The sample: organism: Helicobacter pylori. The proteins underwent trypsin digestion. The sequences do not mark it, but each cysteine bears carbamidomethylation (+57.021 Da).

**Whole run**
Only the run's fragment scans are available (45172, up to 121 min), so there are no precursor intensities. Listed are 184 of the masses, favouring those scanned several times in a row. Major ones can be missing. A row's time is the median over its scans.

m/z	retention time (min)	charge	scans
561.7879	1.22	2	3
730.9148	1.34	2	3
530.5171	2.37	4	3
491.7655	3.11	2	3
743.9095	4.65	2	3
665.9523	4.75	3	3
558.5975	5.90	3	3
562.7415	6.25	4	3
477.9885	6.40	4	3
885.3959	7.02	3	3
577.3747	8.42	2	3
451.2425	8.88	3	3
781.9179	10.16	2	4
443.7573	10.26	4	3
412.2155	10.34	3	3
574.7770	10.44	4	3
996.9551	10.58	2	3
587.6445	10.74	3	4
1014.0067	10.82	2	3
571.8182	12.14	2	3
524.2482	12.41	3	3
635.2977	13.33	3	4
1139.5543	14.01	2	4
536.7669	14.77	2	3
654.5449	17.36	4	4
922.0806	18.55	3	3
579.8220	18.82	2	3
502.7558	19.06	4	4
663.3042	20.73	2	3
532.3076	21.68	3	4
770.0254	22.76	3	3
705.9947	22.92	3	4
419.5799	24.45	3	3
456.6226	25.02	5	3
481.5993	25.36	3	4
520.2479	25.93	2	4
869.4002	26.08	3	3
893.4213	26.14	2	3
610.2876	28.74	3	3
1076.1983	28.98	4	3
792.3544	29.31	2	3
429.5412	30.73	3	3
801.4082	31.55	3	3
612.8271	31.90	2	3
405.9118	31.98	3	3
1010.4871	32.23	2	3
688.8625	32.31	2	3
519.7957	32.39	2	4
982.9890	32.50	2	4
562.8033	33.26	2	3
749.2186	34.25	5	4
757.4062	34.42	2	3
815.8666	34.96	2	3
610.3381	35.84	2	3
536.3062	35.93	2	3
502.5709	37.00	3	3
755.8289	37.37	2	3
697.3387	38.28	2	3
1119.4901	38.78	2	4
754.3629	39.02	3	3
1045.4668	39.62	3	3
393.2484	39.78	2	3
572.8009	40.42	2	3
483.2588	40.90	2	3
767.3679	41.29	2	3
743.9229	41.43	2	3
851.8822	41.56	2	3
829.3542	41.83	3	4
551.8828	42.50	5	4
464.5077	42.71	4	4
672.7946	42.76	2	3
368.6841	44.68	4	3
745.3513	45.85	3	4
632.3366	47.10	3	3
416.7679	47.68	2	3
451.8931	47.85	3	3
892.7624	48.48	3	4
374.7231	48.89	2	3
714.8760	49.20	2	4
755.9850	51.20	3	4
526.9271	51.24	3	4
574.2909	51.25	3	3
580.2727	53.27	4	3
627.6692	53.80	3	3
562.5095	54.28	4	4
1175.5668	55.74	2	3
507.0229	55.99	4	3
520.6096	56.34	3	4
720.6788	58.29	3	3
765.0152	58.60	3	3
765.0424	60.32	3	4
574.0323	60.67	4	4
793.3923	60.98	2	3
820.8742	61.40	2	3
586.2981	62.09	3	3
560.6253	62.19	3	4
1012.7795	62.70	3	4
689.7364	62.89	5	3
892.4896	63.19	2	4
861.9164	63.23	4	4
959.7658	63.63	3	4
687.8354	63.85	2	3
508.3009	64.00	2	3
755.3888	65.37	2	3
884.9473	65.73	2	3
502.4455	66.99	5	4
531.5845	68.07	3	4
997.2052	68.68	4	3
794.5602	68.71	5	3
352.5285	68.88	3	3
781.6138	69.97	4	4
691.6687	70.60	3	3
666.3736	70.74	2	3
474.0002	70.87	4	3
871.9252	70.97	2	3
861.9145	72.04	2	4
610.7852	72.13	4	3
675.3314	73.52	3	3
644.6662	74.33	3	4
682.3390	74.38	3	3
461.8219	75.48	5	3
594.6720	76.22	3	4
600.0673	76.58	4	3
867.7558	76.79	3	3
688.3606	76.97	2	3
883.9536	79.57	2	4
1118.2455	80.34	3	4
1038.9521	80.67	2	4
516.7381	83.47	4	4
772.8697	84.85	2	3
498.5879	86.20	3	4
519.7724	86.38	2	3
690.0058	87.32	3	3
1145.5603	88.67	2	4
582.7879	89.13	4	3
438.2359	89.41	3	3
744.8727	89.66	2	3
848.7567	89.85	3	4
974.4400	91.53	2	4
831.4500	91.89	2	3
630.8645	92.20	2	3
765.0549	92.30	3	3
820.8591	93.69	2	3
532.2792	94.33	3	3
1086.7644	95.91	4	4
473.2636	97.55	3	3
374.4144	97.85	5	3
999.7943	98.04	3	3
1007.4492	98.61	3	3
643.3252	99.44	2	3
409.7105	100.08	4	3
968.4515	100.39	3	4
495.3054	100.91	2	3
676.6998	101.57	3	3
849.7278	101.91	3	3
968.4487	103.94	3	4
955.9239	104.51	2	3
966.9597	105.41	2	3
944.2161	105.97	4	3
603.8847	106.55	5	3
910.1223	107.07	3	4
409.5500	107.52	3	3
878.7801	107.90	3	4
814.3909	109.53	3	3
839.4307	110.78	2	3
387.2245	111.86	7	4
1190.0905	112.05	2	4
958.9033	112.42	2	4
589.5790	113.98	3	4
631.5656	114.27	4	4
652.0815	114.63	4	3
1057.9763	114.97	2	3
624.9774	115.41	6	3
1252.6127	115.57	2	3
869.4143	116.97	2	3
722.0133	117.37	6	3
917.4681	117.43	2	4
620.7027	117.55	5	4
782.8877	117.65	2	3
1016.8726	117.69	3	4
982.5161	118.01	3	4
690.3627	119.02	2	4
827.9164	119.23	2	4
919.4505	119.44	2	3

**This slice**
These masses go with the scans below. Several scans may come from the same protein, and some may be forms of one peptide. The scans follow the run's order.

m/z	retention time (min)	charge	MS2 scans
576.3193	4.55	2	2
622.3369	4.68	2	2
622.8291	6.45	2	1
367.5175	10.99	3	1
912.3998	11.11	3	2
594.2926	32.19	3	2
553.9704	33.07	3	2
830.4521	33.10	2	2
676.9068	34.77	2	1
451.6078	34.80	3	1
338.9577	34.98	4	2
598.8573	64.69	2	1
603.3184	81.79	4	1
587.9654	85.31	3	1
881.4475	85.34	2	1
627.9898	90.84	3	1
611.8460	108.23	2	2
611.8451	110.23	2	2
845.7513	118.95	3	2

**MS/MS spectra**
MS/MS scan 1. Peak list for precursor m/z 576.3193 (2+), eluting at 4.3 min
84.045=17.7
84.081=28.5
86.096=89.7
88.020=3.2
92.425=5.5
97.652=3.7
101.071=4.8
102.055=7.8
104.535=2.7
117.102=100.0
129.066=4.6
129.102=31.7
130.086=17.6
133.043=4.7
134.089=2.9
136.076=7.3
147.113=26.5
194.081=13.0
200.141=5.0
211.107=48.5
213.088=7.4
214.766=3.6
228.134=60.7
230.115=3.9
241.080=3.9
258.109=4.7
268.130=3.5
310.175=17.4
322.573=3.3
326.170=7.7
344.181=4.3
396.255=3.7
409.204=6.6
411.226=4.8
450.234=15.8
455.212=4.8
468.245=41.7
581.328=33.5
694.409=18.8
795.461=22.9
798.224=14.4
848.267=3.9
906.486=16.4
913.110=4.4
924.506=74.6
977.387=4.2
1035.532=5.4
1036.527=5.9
Assigned peaks:
y1: 147.113
y2: 310.175
y3: 411.226
y4: 468.245
y5: 581.328
y6: 694.409
y7: 795.461
y8: 924.506
b2: 228.134
y1-H2O: 129.102
y1-NH3: 130.086
y4-H2O: 450.234
y8-H2O: 906.486
y9-NH3: 1035.532
b2-NH3: 211.107
a2: 200.141
int(QE-CO): 230.115
int(QE): 258.109
int(ETL-H2O): 326.170
int(ETL): 344.181
imm. E-H2O: 84.045
imm. K-NH3: 84.081
imm. L/I: 86.096
imm. Q: 101.071
imm. E: 102.055
imm. Y: 136.076
y9-NH3 13C: 1036.527
Assignment: VQETLLGTYK (confident)

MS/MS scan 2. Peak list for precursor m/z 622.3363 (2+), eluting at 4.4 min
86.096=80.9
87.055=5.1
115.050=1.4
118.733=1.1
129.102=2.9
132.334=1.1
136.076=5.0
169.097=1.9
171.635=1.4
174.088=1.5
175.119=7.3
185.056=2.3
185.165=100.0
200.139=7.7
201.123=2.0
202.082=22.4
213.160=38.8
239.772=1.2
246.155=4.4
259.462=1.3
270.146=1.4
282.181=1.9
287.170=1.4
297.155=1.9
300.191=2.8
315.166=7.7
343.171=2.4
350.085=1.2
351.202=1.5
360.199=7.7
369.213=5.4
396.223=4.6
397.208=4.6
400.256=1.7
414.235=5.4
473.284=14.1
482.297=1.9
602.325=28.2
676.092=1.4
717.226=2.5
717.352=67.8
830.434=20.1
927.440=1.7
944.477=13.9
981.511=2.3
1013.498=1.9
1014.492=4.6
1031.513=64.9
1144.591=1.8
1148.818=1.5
Assigned peaks:
y1: 175.119
y2: 246.155
y3: 360.199
y4: 473.284
y5: 602.325
y6: 717.352
y7: 830.434
y8: 944.477
y9: 1031.513
y10: 1144.591
b2: 213.160
b3: 300.191
b4: 414.235
y3-NH3: 343.171
y9-H2O: 1013.498
y9-NH3: 1014.492
b3-H2O: 282.181
b4-H2O: 396.223
b4-NH3: 397.208
a2: 185.165
int(SN-CO): 174.088
int(LS): 201.123
int(SN): 202.082
int(LSN-H2O): 297.155
int(LSN): 315.166
imm. L/I: 86.096
imm. N: 87.055
Assignment: VLSNIDELNAR (confident)

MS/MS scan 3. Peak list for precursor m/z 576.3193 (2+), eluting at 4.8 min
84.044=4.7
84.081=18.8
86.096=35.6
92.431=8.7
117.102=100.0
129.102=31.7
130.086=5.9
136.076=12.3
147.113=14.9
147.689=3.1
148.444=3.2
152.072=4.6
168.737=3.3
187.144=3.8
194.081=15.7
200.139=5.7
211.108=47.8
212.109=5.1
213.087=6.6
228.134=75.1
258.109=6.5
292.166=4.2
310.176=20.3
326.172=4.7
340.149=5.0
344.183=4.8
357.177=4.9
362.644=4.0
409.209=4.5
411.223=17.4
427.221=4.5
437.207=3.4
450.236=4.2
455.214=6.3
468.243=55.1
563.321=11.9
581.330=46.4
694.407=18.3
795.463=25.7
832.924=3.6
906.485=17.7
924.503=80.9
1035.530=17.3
Same precursor as scan 1. Recurring here: scan 1's y1, y2, y3, y4, y5, y6, y7 and y8.
Assigned peaks:
y1: 147.113
y2: 310.176
y3: 411.223
y4: 468.243
y5: 581.330
y6: 694.407
y7: 795.463
y8: 924.503
b2: 228.134
b3: 357.177
y1-H2O: 129.102
y1-NH3: 130.086
y2-H2O: 292.166
y4-H2O: 450.236
y5-H2O: 563.321
y8-H2O: 906.485
y9-NH3: 1035.530
b2-NH3: 211.108
b3-NH3: 340.149
a2: 200.139
int(QE): 258.109
int(ETL-H2O): 326.172
int(ETL): 344.183
imm. E-H2O: 84.044
imm. K-NH3: 84.081
imm. L/I: 86.096
imm. Y: 136.076
b2-NH3 13C: 212.109
Assignment: VQETLLGTYK (confident)

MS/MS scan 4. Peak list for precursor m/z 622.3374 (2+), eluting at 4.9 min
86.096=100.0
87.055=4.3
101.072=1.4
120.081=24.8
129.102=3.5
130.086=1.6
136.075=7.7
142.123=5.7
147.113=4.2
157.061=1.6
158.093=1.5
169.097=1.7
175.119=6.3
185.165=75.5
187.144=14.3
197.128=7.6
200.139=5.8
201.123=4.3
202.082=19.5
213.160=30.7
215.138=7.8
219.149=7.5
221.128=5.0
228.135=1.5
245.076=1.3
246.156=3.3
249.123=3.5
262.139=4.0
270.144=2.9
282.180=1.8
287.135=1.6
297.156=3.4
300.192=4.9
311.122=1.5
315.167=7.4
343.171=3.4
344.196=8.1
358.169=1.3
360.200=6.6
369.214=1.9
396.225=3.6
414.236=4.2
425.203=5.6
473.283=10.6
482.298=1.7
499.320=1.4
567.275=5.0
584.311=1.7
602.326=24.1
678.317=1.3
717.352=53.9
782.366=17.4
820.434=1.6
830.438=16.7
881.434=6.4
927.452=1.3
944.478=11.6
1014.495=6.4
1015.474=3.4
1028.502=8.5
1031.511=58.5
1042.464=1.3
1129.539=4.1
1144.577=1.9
The same precursor as scan 2. The peaks in common include scan 2's y2, y3, y4, y5, y6, y7, y8 and y9.
Assigned peaks:
y1: 175.119
y2: 246.156
y3: 360.200
y4: 473.283
y5: 602.326
y6: 717.352
y7: 830.438
y8: 944.478
y9: 1031.511
b2: 213.160
b3: 300.192
b4: 414.236
y1-NH3: 158.093
y3-NH3: 343.171
y5-H2O: 584.311
y8-NH3: 927.452
b3-H2O: 282.180
b4-H2O: 396.225
a2: 185.165
int(NI-CO): 200.139
int(LS): 201.123
int(SN): 202.082
int(NI): 228.135
int(DE): 245.076
int(LSN-H2O): 297.156
int(LSN): 315.167
imm. L/I: 86.096
imm. N: 87.055
Assignment: VLSNIDELNAR (confident)

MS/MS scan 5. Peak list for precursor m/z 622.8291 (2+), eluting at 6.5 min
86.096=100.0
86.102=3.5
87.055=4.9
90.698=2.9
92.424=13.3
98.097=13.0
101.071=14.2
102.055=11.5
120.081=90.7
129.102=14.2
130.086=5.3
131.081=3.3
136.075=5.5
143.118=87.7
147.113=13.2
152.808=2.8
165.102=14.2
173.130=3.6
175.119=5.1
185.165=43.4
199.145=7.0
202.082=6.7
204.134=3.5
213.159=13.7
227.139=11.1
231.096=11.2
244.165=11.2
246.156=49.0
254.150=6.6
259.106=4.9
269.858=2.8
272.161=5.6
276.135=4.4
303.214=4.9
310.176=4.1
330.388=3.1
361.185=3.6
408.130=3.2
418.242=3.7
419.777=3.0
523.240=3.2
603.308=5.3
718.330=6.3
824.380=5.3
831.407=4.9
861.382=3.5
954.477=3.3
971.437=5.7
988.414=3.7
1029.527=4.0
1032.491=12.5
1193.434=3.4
Relative to scan 4, the neutral mass is about 0.98 Da heavier. Recurring here: that scan's b2, y1 and y2. Moved by the same mass: scan 4's y3 to 361.185, y5 to 603.308, y6 to 718.330, y7 to 831.407, y9 to 1032.491.
Assigned peaks:
y1: 175.119
y2: 246.156
y3: 361.185
y5: 603.308
y6: 718.330
y7: 831.407
y9: 1032.491
b2: 213.159
a2: 185.165
imm. L/I: 86.096
imm. N: 87.055
imm. E: 102.055
Assignment: VLSNIDELN(+0.98)AR (confident)

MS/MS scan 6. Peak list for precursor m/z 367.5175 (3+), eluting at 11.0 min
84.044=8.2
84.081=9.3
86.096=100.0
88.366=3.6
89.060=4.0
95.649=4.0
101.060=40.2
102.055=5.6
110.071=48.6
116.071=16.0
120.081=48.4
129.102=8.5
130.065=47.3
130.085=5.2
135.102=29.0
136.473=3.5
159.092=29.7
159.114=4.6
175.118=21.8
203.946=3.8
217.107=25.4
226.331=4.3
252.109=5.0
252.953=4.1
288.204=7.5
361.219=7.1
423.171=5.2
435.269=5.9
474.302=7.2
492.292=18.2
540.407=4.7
Assigned peaks:
y1: 175.118
y2: 288.204
y3: 435.269
y4: 492.292
b2: 252.109
b4: 423.171
imm. L/I: 86.096
imm. H: 110.071
imm. F: 120.081
imm. W: 159.092
Assignment: HNGNWGFLR (confident)

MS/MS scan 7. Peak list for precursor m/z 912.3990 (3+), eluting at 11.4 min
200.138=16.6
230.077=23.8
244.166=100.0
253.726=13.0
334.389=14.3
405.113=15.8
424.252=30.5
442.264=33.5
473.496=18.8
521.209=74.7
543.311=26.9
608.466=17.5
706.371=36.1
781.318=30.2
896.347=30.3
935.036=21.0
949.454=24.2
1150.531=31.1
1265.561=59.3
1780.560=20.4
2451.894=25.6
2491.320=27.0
Assigned peaks:
y2: 244.166
y4: 442.264
y5: 543.311
y6: 706.371
y8: 949.454
y10: 1150.531
y11: 1265.561
y4-H2O: 424.252
b5-NH3: 521.209
b7-NH3: 781.318
b8-NH3: 896.347
int(DN): 230.077
Assignment: QAHSNPYDNTDNLDNSNEYTPTPK (fairly confident)

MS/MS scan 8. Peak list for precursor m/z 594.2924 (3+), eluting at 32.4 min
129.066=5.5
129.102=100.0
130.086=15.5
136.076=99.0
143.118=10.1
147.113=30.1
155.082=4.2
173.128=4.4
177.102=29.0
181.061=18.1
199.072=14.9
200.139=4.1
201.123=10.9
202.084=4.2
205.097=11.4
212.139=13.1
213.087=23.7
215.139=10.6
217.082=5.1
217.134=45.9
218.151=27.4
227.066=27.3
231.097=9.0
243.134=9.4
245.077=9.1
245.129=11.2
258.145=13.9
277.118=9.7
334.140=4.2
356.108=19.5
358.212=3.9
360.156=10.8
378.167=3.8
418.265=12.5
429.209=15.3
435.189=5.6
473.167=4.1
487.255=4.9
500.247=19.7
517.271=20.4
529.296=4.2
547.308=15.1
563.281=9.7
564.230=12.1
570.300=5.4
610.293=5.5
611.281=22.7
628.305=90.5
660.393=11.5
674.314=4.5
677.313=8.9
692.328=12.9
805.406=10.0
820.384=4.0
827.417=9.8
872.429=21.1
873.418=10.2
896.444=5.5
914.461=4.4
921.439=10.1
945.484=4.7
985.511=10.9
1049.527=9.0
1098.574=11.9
Assigned peaks:
y1: 147.113
y2: 218.151
y4: 418.265
y5: 547.308
y6: 660.393
b2: 245.077
y1-H2O: 129.102
y1-NH3: 130.086
y2-H2O: 200.139
y2-NH3: 201.123
y5-H2O: 529.296
b2-H2O: 227.066
b3-H2O: 356.108
a2: 217.082
imm. Y: 136.076
Assignment: EDEYPRETTLESLAK (fairly confident)

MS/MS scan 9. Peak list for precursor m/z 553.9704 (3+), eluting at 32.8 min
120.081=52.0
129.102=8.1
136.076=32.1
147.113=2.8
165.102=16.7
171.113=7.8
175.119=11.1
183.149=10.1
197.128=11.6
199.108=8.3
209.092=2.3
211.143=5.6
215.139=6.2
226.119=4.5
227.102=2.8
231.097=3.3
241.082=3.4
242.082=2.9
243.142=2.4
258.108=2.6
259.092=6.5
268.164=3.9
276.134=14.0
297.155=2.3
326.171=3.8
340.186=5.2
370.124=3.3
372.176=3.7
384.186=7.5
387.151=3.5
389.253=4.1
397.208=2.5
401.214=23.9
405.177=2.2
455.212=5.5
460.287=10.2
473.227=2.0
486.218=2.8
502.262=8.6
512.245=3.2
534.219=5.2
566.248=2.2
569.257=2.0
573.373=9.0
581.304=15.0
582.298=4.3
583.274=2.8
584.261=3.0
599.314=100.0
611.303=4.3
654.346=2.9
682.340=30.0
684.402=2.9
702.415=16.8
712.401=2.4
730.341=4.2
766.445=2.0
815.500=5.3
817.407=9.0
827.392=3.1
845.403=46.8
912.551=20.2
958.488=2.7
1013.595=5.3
Assigned peaks:
y1: 147.113
y3: 389.253
y4: 460.287
y5: 573.373
y6: 702.415
y7: 815.500
y8: 912.551
y9: 1013.595
b2: 276.134
b3: 405.177
b4: 534.219
b7: 845.403
b8: 958.488
y1-H2O: 129.102
y6-H2O: 684.402
b6-H2O: 730.341
b7-H2O: 827.392
a7: 817.407
int(PIE): 340.186
int(EEI): 372.176
int(QEE): 387.151
int(EEIT): 473.227
imm. F: 120.081
Assignment: FQEEITPIEIANKK (confident)

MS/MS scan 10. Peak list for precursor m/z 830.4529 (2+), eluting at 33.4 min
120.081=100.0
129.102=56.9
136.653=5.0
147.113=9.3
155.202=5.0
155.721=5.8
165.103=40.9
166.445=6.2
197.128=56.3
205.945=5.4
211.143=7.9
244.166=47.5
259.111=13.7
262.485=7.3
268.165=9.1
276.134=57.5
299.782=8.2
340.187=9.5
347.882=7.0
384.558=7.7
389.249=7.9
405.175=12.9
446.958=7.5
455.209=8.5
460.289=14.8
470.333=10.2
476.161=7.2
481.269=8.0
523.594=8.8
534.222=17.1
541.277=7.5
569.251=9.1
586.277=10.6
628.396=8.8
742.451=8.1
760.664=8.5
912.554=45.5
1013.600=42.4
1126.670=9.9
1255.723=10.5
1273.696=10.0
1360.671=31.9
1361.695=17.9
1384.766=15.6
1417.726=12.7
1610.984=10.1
Same neutral mass as scan 9, in a different charge state. Recurring here: that scan's b2, b3, b4, y1, y3, y4, y8 and y9.
Assigned peaks:
y1: 147.113
y3: 389.249
y4: 460.289
y8: 912.554
y9: 1013.600
y10: 1126.670
y11: 1255.723
y12: 1384.766
b2: 276.134
b3: 405.175
b4: 534.222
y1-H2O: 129.102
b2-NH3: 259.111
int(PI): 211.143
int(PIE): 340.187
imm. F: 120.081
Assignment: FQEEITPIEIANKK (confident)

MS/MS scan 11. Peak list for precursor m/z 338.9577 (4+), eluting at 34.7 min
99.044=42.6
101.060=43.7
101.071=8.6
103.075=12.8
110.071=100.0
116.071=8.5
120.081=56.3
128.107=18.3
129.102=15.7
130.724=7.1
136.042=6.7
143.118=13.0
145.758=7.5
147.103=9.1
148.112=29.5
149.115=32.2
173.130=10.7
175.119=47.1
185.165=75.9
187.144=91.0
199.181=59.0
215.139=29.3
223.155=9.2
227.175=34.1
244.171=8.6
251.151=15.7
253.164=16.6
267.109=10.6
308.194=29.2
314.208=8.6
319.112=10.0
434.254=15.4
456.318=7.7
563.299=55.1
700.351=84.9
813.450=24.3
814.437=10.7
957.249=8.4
Assigned peaks:
y1: 175.119
y3: 434.254
y4: 563.299
y5: 700.351
y6: 813.450
b2: 227.175
a2: 199.181
int(LVT): 314.208
imm. H: 110.071
Assignment: ILVTLLHEMKR (confident)

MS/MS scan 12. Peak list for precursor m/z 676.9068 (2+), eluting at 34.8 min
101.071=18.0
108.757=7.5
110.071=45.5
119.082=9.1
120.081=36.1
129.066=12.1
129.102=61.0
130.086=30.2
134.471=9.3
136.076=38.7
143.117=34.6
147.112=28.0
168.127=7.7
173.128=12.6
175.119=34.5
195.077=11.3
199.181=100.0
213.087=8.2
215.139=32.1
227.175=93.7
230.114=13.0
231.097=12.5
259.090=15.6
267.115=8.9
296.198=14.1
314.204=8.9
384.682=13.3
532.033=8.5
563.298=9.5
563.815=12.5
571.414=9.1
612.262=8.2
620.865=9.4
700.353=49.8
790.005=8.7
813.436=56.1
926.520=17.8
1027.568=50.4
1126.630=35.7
Same neutral mass as scan 11, in a different charge state and at about the same time. The peaks in common include scan 11's b2, y1, y4, y5 and y6.
Assigned peaks:
y1: 175.119
y4: 563.298
y5: 700.353
y6: 813.436
y7: 926.520
y8: 1027.568
y9: 1126.630
y9++: 563.815
b2: 227.175
a2: 199.181
int(TL): 215.139
int(LVT-H2O): 296.198
int(LVT): 314.204
imm. H: 110.071
Assignment: ILVTLLHEMKR (confident)

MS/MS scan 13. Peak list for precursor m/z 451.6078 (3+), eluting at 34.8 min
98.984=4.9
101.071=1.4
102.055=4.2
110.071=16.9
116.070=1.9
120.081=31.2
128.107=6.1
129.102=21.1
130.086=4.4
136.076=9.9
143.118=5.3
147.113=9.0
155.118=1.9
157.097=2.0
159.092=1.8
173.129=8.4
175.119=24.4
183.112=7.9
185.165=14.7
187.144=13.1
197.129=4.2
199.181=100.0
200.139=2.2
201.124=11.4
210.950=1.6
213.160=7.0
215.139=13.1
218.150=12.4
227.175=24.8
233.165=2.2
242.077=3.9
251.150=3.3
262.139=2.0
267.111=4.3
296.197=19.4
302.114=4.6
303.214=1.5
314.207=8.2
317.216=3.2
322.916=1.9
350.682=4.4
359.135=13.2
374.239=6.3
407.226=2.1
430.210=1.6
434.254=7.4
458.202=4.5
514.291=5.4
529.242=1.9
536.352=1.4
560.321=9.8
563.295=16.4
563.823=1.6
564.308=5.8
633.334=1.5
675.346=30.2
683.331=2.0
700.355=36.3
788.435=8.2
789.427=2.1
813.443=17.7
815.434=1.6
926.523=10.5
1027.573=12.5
The same neutral mass as scan 11, at another charge and at about the same time. The peaks in common include scan 11's b2, y1, y3, y4, y5 and y6.
Assigned peaks:
y1: 175.119
y2: 303.214
y3: 434.254
y4: 563.295
y5: 700.355
y5++: 350.682
y6: 813.443
y6++: 407.226
y7: 926.523
y8: 1027.573
y8++: 514.291
y9++: 563.823
b2: 227.175
y5-NH3: 683.331
a2: 199.181
int(VT-CO): 173.129
int(VT-H2O): 183.112
int(LV-CO): 185.165
int(TL-CO): 187.144
int(TL-H2O): 197.129
int(VT): 201.124
int(LV): 213.160
int(TL): 215.139
int(LH): 251.150
int(HE): 267.111
int(LVT-H2O): 296.197
int(LVT): 314.207
imm. E: 102.055
imm. H: 110.071
Assignment: ILVTLLHEMKR (confident)

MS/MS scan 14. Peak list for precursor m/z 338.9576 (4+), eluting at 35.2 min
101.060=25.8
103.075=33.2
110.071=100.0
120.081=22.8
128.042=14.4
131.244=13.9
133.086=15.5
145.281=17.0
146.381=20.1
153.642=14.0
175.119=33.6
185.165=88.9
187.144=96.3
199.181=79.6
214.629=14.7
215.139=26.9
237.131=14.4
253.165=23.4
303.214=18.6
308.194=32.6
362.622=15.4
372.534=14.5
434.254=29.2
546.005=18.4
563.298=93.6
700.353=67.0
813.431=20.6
Same neutral mass as scan 13, at another charge and at about the same time. Recurring here: scan 13's y1, y2, y3, y4, y5 and y6.
Assigned peaks:
y1: 175.119
y2: 303.214
y3: 434.254
y4: 563.298
y5: 700.353
y6: 813.431
a2: 199.181
int(TL-CO): 187.144
int(TL): 215.139
imm. H: 110.071
Assignment: ILVTLLHEMKR (confident)

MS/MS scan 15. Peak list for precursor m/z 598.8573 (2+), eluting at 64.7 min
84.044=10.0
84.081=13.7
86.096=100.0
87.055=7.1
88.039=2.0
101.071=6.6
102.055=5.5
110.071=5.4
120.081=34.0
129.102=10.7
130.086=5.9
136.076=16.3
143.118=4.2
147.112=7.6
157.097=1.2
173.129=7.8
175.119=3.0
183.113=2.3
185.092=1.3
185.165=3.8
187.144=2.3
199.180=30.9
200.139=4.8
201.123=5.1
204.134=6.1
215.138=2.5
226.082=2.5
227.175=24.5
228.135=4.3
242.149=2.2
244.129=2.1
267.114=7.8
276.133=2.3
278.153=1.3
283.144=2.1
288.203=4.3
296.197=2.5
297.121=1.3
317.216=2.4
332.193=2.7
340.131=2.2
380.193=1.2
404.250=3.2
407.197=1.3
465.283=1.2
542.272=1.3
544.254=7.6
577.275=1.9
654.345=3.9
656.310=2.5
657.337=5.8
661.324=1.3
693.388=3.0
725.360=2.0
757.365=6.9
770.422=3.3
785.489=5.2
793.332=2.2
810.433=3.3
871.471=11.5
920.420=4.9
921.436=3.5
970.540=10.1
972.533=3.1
Compared with scan 12, this peptide measures about 156.10 Da lighter. Recurring here: that scan's b2. Moved by the same mass: that scan's y4 to 407.197 (y3 here), y5 to 544.254 (y4 here), y6 to 657.337 (y5 here), y7 to 770.422 (y6 here), y8 to 871.471 (y7 here).
Assigned peaks:
y1: 147.112
y2: 278.153
y3: 407.197
y4: 544.254
y5: 657.337
y6: 770.422
y7: 871.471
y8: 970.540
b2: 227.175
y1-H2O: 129.102
y1-NH3: 130.086
a2: 199.180
int(VT-CO): 173.129
int(VT-H2O): 183.113
int(TL-CO): 187.144
int(VT): 201.123
int(TL): 215.138
int(LHE): 380.193
int(TLLH): 465.283
imm. E-H2O: 84.044
imm. K-NH3: 84.081
imm. L/I: 86.096
imm. E: 102.055
imm. H: 110.071
Assignment: ILVTLLHEMK (confident)

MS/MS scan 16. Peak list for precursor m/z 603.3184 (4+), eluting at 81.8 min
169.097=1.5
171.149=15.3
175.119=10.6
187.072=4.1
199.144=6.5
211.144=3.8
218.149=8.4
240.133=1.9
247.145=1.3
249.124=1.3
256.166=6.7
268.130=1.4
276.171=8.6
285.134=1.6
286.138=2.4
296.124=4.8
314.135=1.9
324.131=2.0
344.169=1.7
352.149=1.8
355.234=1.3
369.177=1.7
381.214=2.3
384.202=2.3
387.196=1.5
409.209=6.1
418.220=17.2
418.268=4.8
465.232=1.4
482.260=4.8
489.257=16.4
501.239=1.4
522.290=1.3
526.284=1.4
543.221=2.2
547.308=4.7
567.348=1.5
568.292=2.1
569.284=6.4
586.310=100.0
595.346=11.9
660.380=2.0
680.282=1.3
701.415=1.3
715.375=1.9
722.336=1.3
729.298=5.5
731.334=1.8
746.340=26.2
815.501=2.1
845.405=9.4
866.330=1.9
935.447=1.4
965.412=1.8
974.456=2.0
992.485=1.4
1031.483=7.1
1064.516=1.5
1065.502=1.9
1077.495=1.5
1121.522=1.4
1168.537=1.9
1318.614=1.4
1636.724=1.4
Compared with scan 8, the neutral mass is about 629.39 Da heavier. Recurring here: that scan's y2, y4 and y5.
Assigned peaks:
y2: 218.149
y4: 418.268
y5: 547.308
b3: 256.166
b4: 355.234
Assignment: GVVVFKEDEYPRETTLESLAK (fairly confident)

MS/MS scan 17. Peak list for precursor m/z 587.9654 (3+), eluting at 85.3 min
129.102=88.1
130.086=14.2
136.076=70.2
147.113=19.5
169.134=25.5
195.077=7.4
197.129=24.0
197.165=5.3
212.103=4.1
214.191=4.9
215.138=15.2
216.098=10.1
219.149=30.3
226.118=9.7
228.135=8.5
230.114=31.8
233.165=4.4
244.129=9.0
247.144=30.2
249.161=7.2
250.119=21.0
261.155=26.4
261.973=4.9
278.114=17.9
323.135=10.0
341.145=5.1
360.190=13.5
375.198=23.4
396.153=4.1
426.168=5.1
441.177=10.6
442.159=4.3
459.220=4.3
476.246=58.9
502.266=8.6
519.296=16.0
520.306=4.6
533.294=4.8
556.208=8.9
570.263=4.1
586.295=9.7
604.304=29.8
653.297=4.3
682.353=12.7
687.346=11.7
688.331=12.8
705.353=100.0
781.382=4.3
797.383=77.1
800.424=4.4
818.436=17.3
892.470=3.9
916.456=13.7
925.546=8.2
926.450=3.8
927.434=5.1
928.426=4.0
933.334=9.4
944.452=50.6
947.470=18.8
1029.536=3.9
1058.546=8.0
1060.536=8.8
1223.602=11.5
Assigned peaks:
y1: 147.113
y2: 261.155
y3: 375.198
y4: 476.246
y5: 604.304
y6: 705.353
y7: 818.436
b4: 519.296
b5: 682.353
b6: 797.383
b7: 944.452
y1-H2O: 129.102
y1-NH3: 130.086
y2-NH3: 244.129
y4-NH3: 459.220
y4-NH3++: 230.114
y5-H2O: 586.295
y6-H2O: 687.346
y6-NH3: 688.331
y7-H2O: 800.424
b4-NH3: 502.266
a2: 214.191
a7: 916.456
int(LT-H2O): 197.129
int(LT): 215.138
int(TN): 216.098
int(IN): 228.135
int(NY-CO): 250.119
int(NY): 278.114
int(YDF): 426.168
int(NYY): 441.177
int(YYD): 442.159
int(NYYD): 556.208
imm. Y: 136.076
Assignment: KINYYDFLTQTNNK (confident)

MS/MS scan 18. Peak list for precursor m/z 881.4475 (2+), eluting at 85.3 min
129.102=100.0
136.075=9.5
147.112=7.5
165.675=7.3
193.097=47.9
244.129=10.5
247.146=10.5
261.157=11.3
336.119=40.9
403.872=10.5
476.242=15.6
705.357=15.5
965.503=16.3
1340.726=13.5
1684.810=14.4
The same neutral mass as scan 17, at another charge and at about the same time. Shared peaks include scan 17's y1, y2, y4 and y6.
Assigned peaks:
y1: 147.112
y2: 261.157
y4: 476.242
y6: 705.357
y8: 965.503
y1-H2O: 129.102
y2-NH3: 244.129
imm. Y: 136.075
Assignment: KINYYDFLTQTNNK (fairly confident)

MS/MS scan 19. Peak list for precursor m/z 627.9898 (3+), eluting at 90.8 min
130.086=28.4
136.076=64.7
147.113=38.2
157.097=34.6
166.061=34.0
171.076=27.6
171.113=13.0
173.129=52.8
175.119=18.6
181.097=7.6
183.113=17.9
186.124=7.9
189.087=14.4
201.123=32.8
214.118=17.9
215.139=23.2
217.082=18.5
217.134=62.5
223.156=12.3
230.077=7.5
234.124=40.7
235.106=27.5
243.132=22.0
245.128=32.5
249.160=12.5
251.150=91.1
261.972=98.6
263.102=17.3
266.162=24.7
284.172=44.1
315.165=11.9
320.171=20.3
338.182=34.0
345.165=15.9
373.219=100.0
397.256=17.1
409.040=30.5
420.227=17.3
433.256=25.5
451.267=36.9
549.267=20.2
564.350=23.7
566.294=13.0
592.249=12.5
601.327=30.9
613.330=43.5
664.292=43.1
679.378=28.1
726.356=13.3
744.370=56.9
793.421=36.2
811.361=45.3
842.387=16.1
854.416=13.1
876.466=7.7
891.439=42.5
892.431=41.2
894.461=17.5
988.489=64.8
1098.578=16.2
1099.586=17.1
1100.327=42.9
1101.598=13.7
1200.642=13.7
Assigned peaks:
y1: 147.113
y2: 284.172
y3: 397.256
y5: 613.330
y6: 744.370
y7: 891.439
y8: 988.489
b2: 251.150
b3: 338.182
b4: 451.267
b5: 564.350
b6: 679.378
b7: 793.421
b8: 894.461
y1-NH3: 130.086
y2-H2O: 266.162
y6-H2O: 726.356
b3-H2O: 320.171
b4-H2O: 433.256
b4-H2O++: 217.134
a2: 223.156
Assignment: IHSIIDNTPFMSEIHK (confident)

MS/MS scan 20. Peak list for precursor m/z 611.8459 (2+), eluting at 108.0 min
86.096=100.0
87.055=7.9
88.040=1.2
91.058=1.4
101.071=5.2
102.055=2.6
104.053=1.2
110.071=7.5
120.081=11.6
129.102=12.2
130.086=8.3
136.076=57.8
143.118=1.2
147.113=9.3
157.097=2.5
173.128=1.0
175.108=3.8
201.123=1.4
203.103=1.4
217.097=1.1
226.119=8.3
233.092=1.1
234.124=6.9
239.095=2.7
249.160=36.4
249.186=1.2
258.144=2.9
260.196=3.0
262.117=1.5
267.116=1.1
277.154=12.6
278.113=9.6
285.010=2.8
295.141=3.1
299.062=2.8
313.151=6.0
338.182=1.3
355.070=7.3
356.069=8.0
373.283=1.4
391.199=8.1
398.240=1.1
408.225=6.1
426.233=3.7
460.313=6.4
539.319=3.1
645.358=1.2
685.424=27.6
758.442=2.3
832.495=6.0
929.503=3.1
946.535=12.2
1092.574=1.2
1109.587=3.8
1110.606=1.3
Assigned peaks:
y1: 147.113
y2: 260.196
y3: 373.283
y4: 460.313
y6: 685.424
y7: 832.495
y8: 946.535
y9: 1109.587
b2: 277.154
b3: 391.199
y1-H2O: 129.102
y1-NH3: 130.086
y8-NH3: 929.503
y9-NH3: 1092.574
a2: 249.160
int(SI-CO): 173.128
int(SI): 201.123
int(PQ): 226.119
int(NF-CO): 234.124
int(NF): 262.117
int(YN): 278.113
int(PQS-H2O): 295.141
int(PQS): 313.151
int(PQSI): 426.233
int(PQSIL): 539.319
imm. L/I: 86.096
imm. N: 87.055
imm. Q: 101.071
imm. F: 120.081
imm. Y: 136.076
Assignment: IYNFPQSILK (confident)

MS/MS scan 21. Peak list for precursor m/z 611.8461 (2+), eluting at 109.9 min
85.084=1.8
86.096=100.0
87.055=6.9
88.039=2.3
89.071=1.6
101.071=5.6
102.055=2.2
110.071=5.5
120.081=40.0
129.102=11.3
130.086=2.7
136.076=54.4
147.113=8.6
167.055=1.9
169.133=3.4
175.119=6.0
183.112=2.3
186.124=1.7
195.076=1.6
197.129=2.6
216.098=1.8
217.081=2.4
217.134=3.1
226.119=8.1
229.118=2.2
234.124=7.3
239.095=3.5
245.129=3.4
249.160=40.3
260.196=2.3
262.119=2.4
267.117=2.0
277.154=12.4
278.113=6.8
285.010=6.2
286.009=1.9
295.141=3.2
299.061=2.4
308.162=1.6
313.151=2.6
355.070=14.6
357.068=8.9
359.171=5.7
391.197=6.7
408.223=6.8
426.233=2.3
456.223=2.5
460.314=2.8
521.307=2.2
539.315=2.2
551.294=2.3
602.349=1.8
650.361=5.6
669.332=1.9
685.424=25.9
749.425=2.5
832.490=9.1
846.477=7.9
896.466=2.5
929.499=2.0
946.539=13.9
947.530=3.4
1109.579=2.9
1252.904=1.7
The same precursor as scan 20, but 2 min later. Shared peaks include scan 20's b2, b3, y1, y2, y4, y6, y7 and y8.
Assigned peaks:
y1: 147.113
y2: 260.196
y4: 460.314
y6: 685.424
y7: 832.490
y8: 946.539
b2: 277.154
b3: 391.197
y1-H2O: 129.102
y1-NH3: 130.086
y8-NH3: 929.499
a2: 249.160
int(QS): 216.098
int(FP-CO): 217.134
int(PQ): 226.119
int(NF-CO): 234.124
int(FP): 245.129
int(NF): 262.119
int(YN): 278.113
int(PQS-H2O): 295.141
int(PQS): 313.151
int(NFP): 359.171
int(PQSI): 426.233
int(PQSIL): 539.315
imm. L/I: 86.096
imm. N: 87.055
imm. Q: 101.071
imm. F: 120.081
imm. Y: 136.076
Assignment: IYNFPQSILK (confident)

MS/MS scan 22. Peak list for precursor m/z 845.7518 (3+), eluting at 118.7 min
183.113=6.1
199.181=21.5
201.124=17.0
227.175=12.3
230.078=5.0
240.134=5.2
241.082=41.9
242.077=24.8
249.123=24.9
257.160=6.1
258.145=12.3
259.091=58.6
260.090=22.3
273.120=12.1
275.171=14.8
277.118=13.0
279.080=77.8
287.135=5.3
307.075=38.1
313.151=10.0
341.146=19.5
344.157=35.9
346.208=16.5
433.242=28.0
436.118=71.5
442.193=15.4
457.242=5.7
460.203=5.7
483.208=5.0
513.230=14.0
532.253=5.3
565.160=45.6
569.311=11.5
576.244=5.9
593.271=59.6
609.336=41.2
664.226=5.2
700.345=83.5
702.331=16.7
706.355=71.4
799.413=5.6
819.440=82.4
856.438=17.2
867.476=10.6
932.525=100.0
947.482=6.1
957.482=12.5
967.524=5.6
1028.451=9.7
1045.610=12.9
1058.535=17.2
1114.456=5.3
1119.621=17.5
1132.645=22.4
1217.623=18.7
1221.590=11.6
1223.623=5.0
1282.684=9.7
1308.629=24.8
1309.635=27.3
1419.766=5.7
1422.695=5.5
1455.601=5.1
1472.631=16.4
Assigned peaks:
y2: 275.171
y3: 346.208
y4: 433.242
y5: 593.271
y6: 706.355
y7: 819.440
y8: 932.525
y9: 1045.610
y10: 1132.645
b3: 260.090
b5: 460.203
y2-H2O: 257.160
y2-NH3: 258.145
y5-NH3: 576.244
b3-H2O: 242.077
b4-H2O: 341.146
b5-H2O: 442.193
b6-H2O: 513.230
b17-H2O: 1472.631
int(SAQ): 287.135
int(TAGN): 344.157
Assignment: DGSVTAGNSSGINDGASIIILCSAQK (fairly confident)

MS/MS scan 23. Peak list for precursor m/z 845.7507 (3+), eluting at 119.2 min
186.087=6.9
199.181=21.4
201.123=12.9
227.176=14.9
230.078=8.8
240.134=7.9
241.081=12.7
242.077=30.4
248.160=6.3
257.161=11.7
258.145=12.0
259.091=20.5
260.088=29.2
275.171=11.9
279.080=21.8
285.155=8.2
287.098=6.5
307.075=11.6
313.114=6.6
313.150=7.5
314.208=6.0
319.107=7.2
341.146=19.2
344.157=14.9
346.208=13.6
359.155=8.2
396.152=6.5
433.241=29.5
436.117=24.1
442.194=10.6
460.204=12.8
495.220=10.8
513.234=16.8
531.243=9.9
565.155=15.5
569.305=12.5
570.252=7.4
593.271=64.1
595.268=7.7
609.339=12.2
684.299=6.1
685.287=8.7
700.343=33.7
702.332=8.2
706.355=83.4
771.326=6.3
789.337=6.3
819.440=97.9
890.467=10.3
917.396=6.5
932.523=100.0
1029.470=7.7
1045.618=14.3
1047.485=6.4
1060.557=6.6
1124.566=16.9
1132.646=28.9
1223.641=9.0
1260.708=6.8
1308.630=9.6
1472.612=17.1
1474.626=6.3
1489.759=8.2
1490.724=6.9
The same precursor as scan 22. Recurring here: that scan's y2, y3, y4, y5, y6, y7, y8 and y10.
Assigned peaks:
y2: 275.171
y3: 346.208
y4: 433.241
y5: 593.271
y6: 706.355
y7: 819.440
y8: 932.523
y10: 1132.646
y12: 1260.708
y14: 1489.759
b3: 260.088
b4: 359.155
b5: 460.204
b6: 531.243
b9: 789.337
y2-H2O: 257.161
y2-NH3: 258.145
b3-H2O: 242.077
b4-H2O: 341.146
b5-H2O: 442.194
b6-H2O: 513.234
b7-H2O: 570.252
b8-H2O: 684.299
b9-H2O: 771.326
b17-H2O: 1472.612
int(II-CO): 199.181
int(VT): 201.123
int(II): 227.176
int(ND): 230.078
int(GIN): 285.155
int(NDG): 287.098
int(SII): 314.208
int(CSA): 319.107
int(TAGN): 344.157
Assignment: DGSVTAGNSSGINDGASIIILCSAQK (confident)

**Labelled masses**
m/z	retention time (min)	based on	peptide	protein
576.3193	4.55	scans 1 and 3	VQETLLGTYK	ctkA
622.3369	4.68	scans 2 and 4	VLSNIDELNAR	ctkA
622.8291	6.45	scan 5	VLSNIDELN(+0.98)AR	ctkA
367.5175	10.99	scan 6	HNGNWGFLR	ctkA
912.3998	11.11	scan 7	QAHSNPYDNTDNLDNSNEYTPTPK	a variant or close relative of ctkA
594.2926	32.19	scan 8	EDEYPRETTLESLAK	Acetyl-CoA C-acetyltransferase (A0ABD7CD11)
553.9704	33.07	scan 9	FQEEITPIEIANKK	Acetyl-CoA C-acetyltransferase (A0ABD7CD11)
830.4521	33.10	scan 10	FQEEITPIEIANKK	Acetyl-CoA C-acetyltransferase (A0ABD7CD11)
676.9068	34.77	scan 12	ILVTLLHEMKR	Acetyl-CoA C-acetyltransferase (A0ABD7CD11)
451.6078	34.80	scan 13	ILVTLLHEMKR	Acetyl-CoA C-acetyltransferase (A0ABD7CD11)
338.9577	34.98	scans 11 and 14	ILVTLLHEMKR	Acetyl-CoA C-acetyltransferase (A0ABD7CD11)
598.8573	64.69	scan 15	ILVTLLHEMK	Acetyl-CoA C-acetyltransferase (A0ABD7CD11)
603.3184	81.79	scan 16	GVVVFKEDEYPRETTLESLAK	Acetyl-CoA C-acetyltransferase (A0ABD7CD11)
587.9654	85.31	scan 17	KINYYDFLTQTNNK	ctkA
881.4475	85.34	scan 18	KINYYDFLTQTNNK	ctkA
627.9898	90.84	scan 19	IHSIIDNTPFMSEIHK	ctkA
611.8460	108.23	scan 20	IYNFPQSILK	ctkA
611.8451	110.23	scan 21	IYNFPQSILK	ctkA
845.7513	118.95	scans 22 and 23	DGSVTAGNSSGINDGASIIILCSAQK	Acetyl-CoA C-acetyltransferase (A0ABD7CD11)

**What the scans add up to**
- Scans 1, 2, 3, 4, 5, 6, 7, 17, 18, 19, 20 and 21: 7 peptides of Serine/threonine-protein kinase CtkA (ctkA, Q9ZKJ5) or of its close relatives.
- Scans 8, 9, 10, 11, 12, 13, 14, 15, 16, 22 and 23: 6 peptides of Acetyl-CoA C-acetyltransferase (HGK51_03365, A0ABD7CD11). These scans cover residues 195-229, 237-262 and 356-366 of its 391 residues.